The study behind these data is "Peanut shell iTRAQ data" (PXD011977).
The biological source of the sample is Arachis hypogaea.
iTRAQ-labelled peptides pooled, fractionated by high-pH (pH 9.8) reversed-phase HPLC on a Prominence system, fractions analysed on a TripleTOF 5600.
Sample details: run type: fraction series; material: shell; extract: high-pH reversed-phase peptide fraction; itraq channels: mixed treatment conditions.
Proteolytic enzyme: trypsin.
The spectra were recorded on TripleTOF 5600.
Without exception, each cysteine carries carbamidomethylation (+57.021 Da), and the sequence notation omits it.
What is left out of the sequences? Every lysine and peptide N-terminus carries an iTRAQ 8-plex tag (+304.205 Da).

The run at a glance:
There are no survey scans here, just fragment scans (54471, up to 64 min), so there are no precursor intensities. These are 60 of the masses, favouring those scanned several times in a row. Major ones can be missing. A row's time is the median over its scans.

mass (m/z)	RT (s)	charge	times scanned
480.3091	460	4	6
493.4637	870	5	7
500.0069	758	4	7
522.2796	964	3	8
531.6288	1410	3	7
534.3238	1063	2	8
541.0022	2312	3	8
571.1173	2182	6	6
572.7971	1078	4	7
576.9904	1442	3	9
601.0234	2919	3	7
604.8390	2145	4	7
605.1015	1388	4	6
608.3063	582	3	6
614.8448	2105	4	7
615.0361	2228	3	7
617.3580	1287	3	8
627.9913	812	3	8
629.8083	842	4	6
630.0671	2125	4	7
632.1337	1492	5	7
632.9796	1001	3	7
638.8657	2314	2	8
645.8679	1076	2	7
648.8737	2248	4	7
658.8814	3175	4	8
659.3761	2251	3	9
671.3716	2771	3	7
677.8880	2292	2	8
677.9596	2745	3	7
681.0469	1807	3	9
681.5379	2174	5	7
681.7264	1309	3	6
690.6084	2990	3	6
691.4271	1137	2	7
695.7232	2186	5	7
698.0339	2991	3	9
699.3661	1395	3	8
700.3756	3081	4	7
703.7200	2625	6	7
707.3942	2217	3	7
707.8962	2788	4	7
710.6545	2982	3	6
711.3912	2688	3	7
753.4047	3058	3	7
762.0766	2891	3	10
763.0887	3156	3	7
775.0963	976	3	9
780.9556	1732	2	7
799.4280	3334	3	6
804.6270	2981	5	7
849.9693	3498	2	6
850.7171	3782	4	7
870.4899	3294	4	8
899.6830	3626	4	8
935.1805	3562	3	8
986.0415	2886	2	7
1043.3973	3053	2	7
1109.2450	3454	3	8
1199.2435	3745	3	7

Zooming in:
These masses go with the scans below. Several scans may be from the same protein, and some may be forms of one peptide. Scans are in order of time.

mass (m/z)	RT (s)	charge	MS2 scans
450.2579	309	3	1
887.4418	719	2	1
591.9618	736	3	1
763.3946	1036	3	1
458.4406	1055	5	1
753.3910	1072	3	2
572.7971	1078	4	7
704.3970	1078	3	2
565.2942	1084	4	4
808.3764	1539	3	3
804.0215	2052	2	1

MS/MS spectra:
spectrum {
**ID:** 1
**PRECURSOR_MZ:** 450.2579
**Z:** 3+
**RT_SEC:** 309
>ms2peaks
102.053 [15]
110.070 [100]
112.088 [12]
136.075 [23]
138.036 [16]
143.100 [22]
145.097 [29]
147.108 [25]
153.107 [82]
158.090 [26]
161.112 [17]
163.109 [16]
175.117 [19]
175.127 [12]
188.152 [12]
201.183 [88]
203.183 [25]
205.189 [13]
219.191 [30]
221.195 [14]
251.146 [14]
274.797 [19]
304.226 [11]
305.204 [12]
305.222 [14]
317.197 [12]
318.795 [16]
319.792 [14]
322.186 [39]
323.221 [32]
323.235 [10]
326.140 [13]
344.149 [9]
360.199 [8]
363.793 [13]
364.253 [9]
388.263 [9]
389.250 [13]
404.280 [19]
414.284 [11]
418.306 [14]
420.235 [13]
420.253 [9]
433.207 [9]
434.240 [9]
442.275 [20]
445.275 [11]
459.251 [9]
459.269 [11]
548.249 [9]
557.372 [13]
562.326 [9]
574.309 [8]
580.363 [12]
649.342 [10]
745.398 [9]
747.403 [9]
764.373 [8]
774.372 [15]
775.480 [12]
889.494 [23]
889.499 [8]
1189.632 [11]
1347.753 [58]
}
Explained peaks: 175.117 y1 | 360.199 y3 | 459.269 y4 | 774.372 y7 | 323.221 b3^2 | 889.499 b5 | 158.090 y1-17 | 557.372 b2-17 | 1347.753 prec | 102.053 imm. E | 112.088 imm. R-17
Sequence: LRAEDVQGR picked at isotope +1 (prob. 65%)
From: Small ribosomal subunit protein eS1 (Ahy_A05g024953, A0A444Z7M9), if the peptide is right

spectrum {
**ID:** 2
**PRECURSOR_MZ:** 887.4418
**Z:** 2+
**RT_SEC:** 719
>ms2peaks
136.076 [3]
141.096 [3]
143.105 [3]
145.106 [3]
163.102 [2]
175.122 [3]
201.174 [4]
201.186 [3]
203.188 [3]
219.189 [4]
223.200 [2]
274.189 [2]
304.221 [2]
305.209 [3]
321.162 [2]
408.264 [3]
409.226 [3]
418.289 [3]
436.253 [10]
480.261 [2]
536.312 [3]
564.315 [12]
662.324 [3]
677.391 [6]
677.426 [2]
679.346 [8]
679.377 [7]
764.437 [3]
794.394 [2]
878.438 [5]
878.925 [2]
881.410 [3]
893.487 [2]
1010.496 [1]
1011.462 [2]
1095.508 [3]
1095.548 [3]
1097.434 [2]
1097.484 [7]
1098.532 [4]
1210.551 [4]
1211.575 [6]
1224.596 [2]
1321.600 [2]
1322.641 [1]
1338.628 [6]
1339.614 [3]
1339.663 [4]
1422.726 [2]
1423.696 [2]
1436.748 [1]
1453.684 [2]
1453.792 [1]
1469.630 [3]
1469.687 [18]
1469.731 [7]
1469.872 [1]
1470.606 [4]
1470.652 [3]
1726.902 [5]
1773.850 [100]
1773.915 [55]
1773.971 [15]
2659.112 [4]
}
Explained peaks: 175.122 y1 | 409.226 y3 | 480.261 y4 | 679.346 y6 | 794.394 y7 | 881.410 y8 | 1097.484 y10 | 1210.551 y11 | 1338.628 y12 | 436.253 b1 | 564.315 b2 | 677.391 b3 | 764.437 b4 | 893.487 b5 | 1095.548 b7 | 321.162 y2-17 | 662.324 y6-17 | 1321.600 y12-17 | 408.264 a1 | 536.312 a2 | 878.438 prec-18^2 | 878.925 prec-17^2 | 136.076 imm. Y
Sequence: MQISESDQAAAYR (prob. 99%)
From: PB1 domain-containing protein (Ahy_B10g100800, A0A444WXQ5)

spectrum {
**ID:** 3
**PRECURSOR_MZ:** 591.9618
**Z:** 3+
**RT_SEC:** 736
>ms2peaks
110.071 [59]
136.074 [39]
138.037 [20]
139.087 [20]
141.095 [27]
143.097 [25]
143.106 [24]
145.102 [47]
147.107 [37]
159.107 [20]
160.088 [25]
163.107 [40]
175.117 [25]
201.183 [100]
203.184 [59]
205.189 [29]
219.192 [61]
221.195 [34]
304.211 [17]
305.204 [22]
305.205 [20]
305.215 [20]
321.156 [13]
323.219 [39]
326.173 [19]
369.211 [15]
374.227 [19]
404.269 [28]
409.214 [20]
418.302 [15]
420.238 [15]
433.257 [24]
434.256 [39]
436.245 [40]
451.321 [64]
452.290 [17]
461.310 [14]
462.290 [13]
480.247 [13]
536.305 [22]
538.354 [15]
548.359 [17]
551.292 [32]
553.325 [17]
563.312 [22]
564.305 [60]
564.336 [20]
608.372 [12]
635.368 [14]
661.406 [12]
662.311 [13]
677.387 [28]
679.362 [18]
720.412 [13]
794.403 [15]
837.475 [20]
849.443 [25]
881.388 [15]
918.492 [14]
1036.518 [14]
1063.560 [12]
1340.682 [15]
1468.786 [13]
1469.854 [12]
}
Same neutral mass as scan 2, in a different charge state and at about the same time. Recurring here: that scan's b1, b2, b3, y1 and y6.
Explained peaks: 175.117 y1 | 409.214 y3 | 480.247 y4 | 551.292 y5 | 679.362 y6 | 881.388 y8 | 436.245 b1 | 564.305 b2 | 677.387 b3 | 321.156 y2-17 | 662.311 y6-17 | 536.305 a2 | 136.074 imm. Y
Sequence: MQISESDQAAAYR (prob. 99%)
From: PB1 domain-containing protein (Ahy_B10g100800, A0A444WXQ5)

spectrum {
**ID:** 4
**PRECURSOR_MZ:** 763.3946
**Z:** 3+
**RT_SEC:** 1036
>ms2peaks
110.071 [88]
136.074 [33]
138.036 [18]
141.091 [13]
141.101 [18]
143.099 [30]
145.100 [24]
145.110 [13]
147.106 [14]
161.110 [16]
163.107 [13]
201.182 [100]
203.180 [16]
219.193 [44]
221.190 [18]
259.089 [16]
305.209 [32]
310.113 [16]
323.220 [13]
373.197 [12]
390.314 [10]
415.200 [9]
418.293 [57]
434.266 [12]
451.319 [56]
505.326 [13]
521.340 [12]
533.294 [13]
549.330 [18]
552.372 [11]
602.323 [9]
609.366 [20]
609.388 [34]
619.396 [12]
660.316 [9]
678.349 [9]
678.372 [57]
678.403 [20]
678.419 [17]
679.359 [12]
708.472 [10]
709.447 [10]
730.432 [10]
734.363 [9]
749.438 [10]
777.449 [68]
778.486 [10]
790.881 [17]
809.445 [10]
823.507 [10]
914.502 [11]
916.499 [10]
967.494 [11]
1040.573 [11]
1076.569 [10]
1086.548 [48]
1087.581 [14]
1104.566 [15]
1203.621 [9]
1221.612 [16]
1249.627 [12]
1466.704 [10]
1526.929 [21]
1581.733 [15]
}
Explained peaks: 451.319 y1 | 552.372 y2 | 609.388 y3 | 418.293 b1 | 549.330 b2 | 678.372 b3 | 777.449 b4 | 914.502 b5 | 1086.548 b7 | 1249.627 b8 | 521.340 a2 | 310.113 int. HGD | 110.071 imm. H | 136.074 imm. Y
Sequence: LMEVHGDYSEDVGTK (prob. 99%)
From: Small ribosomal subunit protein eS1 (Ahy_A05g024953, A0A444Z7M9)

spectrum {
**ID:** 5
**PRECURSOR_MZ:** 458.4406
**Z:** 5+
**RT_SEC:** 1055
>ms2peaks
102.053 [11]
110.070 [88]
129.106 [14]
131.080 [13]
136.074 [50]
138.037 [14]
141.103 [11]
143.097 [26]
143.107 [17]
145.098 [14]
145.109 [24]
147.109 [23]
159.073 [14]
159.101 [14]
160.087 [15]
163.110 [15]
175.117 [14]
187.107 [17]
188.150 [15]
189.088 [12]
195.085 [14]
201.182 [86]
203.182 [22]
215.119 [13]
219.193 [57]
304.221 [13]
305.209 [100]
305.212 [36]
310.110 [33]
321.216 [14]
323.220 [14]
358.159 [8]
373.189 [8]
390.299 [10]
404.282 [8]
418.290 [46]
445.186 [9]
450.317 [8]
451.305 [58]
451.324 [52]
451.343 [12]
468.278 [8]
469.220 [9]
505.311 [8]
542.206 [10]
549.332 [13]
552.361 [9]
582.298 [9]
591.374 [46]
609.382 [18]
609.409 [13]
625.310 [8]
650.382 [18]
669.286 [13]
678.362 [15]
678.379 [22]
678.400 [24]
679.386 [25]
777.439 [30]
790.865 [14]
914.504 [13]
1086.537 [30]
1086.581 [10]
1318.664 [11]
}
The same neutral mass as scan 4, at another charge and at about the same time. The peaks in common include that scan's b2, b3, b4, b5, b7, y1, y2 and y3.
Explained peaks: 451.324 y1 | 552.361 y2 | 609.382 y3 | 418.290 b1 | 549.332 b2 | 678.379 b3 | 777.439 b4 | 914.504 b5 | 1086.537 b7 | 625.310 b8^2 | 790.865 b11^2 | 591.374 y3-18 | 1318.664 b9-18 | 390.299 a1 | 650.382 a3 | 310.110 int. HGD | 102.053 imm. E | 110.070 imm. H | 136.074 imm. Y | 305.209 cleaved tag
Sequence: LMEVHGDYSEDVGTK (prob. 99%)
From: Small ribosomal subunit protein eS1 (Ahy_A05g024953, A0A444Z7M9)

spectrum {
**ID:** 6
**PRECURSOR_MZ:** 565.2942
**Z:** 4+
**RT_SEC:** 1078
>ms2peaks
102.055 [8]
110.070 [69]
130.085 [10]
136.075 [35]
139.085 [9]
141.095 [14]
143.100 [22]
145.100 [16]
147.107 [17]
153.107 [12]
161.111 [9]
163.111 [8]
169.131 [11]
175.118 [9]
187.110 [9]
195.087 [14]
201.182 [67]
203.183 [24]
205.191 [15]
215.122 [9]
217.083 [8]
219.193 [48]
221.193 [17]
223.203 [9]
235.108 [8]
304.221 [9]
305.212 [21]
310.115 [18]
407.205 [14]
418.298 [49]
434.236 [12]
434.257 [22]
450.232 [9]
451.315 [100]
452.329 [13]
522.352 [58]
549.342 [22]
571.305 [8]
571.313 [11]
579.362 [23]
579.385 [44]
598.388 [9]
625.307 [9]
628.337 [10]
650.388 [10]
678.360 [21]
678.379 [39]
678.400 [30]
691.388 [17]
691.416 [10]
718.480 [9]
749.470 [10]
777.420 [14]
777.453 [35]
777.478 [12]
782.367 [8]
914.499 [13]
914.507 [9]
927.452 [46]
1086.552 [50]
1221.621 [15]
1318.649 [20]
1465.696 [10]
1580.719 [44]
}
Explained peaks: 451.315 y1 | 522.352 y2 | 579.385 y3 | 418.298 b1 | 549.342 b2 | 678.379 b3 | 777.453 b4 | 914.507 b5 | 1086.552 b7 | 625.307 b8^2 | 1465.696 b10 | 1580.719 b11 | 1318.649 b9-18 | 650.388 a3 | 195.087 int. HG | 217.083 int. SE | 310.115 int. HGD | 102.055 imm. E | 110.070 imm. H | 136.075 imm. Y | 305.212 cleaved tag
Sequence: LMEVHGDYSEDVGAK (prob. 99%)
From: a variant or close relative of Small ribosomal subunit protein eS1 (Ahy_A05g024953, A0A444Z7M9)

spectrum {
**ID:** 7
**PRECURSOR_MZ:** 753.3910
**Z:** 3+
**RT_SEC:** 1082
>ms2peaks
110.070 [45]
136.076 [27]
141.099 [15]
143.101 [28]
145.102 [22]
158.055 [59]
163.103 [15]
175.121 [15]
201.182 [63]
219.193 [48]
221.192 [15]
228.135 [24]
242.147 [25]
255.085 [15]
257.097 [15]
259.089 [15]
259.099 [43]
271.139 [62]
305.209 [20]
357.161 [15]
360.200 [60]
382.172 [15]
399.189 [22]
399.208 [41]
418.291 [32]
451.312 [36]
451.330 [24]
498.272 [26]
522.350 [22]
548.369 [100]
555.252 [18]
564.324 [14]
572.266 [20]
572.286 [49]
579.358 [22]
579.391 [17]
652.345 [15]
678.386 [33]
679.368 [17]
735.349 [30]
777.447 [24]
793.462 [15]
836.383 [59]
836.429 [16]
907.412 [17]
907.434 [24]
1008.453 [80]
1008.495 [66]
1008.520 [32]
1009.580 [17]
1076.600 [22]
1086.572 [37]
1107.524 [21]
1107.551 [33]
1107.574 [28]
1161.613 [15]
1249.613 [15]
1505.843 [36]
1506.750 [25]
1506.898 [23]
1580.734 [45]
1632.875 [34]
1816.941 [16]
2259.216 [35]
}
Same neutral mass as scan 6, at another charge and at about the same time. The peaks in common include that scan's b1, b3, b4, b7, b11, y1 and y2.
Explained peaks: 451.312 y1 | 522.350 y2 | 793.462 y5 | 418.291 b1 | 678.386 b3 | 777.447 b4 | 1086.572 b7 | 1249.613 b8 | 1580.734 b11 | 110.070 imm. H | 136.076 imm. Y | 305.209 cleaved tag
Sequence: LMEVHGDYSEDVGAK (prob. 99%)
From: a variant or close relative of Small ribosomal subunit protein eS1 (Ahy_A05g024953, A0A444Z7M9)

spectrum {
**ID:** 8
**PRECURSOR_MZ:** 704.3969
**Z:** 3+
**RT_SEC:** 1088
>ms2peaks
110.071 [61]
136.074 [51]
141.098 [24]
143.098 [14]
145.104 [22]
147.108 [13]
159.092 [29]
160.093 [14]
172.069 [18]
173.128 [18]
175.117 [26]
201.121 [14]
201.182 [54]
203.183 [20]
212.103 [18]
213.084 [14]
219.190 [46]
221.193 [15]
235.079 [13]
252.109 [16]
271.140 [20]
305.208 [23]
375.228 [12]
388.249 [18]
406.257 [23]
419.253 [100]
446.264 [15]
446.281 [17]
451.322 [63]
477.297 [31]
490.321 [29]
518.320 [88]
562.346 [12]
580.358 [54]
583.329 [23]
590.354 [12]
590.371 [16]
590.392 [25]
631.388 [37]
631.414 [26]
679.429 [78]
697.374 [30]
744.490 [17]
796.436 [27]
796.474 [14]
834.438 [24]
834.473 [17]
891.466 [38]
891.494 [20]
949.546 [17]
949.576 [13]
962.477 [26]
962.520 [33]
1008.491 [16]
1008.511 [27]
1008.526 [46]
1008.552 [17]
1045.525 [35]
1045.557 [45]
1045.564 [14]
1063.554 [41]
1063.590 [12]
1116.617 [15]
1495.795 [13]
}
Explained peaks: 451.322 y1 | 580.358 y2 | 679.429 y3 | 949.576 y6 | 406.257 b1 | 477.297 b2 | 590.392 b3 | 834.438 b5 | 891.466 b6 | 962.520 b7 | 1063.554 b8 | 562.346 y2-18 | 1045.557 b8-18 | 271.140 int. VGN
Sequence: TALDEGATVGNVVEK (prob. 99%)
From: Cell division cycle 5-like protein (Ahy_B02g060369, A0A445AID6)

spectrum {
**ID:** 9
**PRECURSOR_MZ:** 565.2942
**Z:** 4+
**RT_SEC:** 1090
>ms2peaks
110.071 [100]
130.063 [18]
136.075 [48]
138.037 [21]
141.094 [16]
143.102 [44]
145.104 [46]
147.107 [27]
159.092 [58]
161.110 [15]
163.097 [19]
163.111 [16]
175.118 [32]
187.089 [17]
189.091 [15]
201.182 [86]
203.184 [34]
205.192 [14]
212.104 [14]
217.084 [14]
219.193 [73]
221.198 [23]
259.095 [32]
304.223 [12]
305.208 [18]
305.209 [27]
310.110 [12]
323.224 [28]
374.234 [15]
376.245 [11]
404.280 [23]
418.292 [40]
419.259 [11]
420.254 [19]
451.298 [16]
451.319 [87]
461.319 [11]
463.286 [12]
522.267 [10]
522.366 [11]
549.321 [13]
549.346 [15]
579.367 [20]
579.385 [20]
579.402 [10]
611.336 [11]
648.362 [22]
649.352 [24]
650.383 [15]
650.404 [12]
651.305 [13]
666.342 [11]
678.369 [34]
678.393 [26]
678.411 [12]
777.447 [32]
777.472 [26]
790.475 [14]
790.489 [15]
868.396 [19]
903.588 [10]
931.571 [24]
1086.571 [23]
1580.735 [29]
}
The same precursor as scan 6 and at about the same time. Shared peaks include that scan's b1, b2, b3, b4, b7, b11, y1 and y3.
Explained peaks: 451.319 y1 | 522.366 y2 | 579.385 y3 | 418.292 b1 | 549.346 b2 | 678.369 b3 | 777.447 b4 | 1086.571 b7 | 1580.735 b11 | 650.383 a3 | 110.071 imm. H | 136.075 imm. Y
Sequence: LMEVHGDYSEDVGAK (prob. 99%)
From: a variant or close relative of Small ribosomal subunit protein eS1 (Ahy_A05g024953, A0A444Z7M9)

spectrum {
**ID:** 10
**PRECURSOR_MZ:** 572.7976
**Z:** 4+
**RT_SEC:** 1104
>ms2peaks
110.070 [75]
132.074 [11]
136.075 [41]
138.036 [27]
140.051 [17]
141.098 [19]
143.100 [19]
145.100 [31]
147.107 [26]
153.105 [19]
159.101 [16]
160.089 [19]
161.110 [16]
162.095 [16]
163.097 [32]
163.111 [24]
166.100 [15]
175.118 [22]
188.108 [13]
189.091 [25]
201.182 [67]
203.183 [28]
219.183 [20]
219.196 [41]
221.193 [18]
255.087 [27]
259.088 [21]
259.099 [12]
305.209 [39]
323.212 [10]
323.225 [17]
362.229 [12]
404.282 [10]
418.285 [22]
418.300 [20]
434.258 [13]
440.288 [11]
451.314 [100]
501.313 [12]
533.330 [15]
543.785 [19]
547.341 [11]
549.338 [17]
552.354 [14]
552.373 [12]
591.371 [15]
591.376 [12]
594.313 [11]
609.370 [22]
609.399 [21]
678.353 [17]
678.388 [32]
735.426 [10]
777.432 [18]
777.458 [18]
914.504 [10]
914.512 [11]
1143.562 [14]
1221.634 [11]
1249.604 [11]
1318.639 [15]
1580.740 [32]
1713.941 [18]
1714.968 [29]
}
Same neutral mass as scan 4, at another charge. Shared peaks include scan 4's b1, b2, b4, b5, b8, y1, y2 and y3.
Explained peaks: 451.314 y1 | 552.373 y2 | 609.399 y3 | 418.300 b1 | 549.338 b2 | 678.388 b3 | 777.458 b4 | 914.504 b5 | 543.785 b7^2 | 1249.604 b8 | 1580.740 b11 | 591.376 y3-18 | 1318.639 b9-18 | 1221.634 a8 | 110.070 imm. H | 136.075 imm. Y
Sequence: LMEVHGDYSEDVGTK (prob. 99%)
From: Small ribosomal subunit protein eS1 (Ahy_A05g024953, A0A444Z7M9)

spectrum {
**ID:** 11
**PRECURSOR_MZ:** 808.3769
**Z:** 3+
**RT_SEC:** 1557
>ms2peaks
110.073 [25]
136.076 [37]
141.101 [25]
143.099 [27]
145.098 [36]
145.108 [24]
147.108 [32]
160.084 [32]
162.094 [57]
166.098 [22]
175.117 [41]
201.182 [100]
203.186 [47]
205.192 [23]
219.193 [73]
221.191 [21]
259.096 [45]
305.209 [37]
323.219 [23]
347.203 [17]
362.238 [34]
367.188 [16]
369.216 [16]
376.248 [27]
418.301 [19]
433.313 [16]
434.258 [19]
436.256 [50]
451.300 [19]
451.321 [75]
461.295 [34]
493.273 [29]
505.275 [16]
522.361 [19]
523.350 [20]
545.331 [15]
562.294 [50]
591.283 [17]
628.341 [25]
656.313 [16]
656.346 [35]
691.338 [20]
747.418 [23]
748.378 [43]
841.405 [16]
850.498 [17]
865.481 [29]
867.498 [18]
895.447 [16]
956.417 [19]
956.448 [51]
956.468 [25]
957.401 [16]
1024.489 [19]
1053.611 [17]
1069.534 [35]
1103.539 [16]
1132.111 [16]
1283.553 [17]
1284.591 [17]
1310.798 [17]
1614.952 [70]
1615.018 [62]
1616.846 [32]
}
Explained peaks: 175.117 y1 | 347.203 y3 | 505.275 y5 | 562.294 y6 | 691.338 y7 | 1024.489 y10 | 1283.553 y13 | 436.256 b1 | 493.273 b2 | 656.346 b3 | 841.405 b5 | 956.448 b6 | 1069.534 b7 | 957.401 y19-17^2 | 628.341 a3 | 136.076 imm. Y
Sequence: MGYANDLAGSDEFGEGSAATR (prob. 99%)
From: Cell division cycle 5-like protein (Ahy_B02g060369, A0A445AID6)

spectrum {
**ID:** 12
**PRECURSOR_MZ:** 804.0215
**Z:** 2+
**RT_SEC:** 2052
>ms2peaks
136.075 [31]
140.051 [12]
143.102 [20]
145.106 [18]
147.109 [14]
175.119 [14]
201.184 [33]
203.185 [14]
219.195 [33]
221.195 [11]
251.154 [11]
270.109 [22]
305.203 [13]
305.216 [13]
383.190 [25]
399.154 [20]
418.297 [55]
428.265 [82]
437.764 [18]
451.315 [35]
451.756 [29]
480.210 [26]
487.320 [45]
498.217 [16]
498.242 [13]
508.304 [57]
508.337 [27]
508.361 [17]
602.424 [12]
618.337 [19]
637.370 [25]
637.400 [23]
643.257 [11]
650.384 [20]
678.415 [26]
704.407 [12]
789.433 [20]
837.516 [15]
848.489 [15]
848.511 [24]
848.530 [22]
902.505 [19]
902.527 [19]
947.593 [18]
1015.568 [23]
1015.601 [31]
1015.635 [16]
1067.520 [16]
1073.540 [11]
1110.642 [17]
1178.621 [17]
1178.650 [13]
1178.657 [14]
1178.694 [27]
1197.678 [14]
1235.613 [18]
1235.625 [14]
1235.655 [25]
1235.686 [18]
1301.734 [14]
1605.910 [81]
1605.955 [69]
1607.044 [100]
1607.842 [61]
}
Explained peaks: 451.315 y1 | 418.297 b1 | 602.424 b3 | 1607.044 prec
Sequence: ILAVDLNIK (prob. 90%)
From: PB1 domain-containing protein (Ahy_B10g100800, A0A444WXQ5)

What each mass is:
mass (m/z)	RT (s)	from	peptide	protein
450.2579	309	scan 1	LRAEDVQGR picked at isotope +1 (uncertain)	Small ribosomal subunit protein eS1 (A0A444Z7M9), if the peptide is right
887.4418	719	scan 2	MQISESDQAAAYR	PB1 domain-containing protein (A0A444WXQ5)
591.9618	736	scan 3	MQISESDQAAAYR	PB1 domain-containing protein (A0A444WXQ5)
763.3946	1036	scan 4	LMEVHGDYSEDVGTK	Small ribosomal subunit protein eS1 (A0A444Z7M9)
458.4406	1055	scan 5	LMEVHGDYSEDVGTK	Small ribosomal subunit protein eS1 (A0A444Z7M9)
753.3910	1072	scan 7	LMEVHGDYSEDVGAK	a variant or close relative of Small ribosomal subunit protein eS1 (A0A444Z7M9)
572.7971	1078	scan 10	LMEVHGDYSEDVGTK	Small ribosomal subunit protein eS1 (A0A444Z7M9)
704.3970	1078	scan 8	TALDEGATVGNVVEK	Cell division cycle 5-like protein (A0A445AID6)
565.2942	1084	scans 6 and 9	LMEVHGDYSEDVGAK	a variant or close relative of Small ribosomal subunit protein eS1 (A0A444Z7M9)
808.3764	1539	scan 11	MGYANDLAGSDEFGEGSAATR	Cell division cycle 5-like protein (A0A445AID6)
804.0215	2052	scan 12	ILAVDLNIK	PB1 domain-containing protein (A0A444WXQ5)

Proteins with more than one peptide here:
- Scans 2, 3 and 12: 2 peptides of PB1 domain-containing protein (Ahy_B10g100800, A0A444WXQ5). These scans cover residues 72-80 and 263-275 of its 518 residues.
- Scans 4, 5, 6, 7, 9 and 10: 2 peptides of Small ribosomal subunit protein eS1 (Ahy_A05g024953, A0A444Z7M9) or of its close relatives. Scan 1 may belong here too.
- Scans 8 and 11: 2 peptides of Cell division cycle 5-like protein (Ahy_B02g060369, A0A445AID6). These scans cover residues 313-333 and 922-936 of its 969 residues.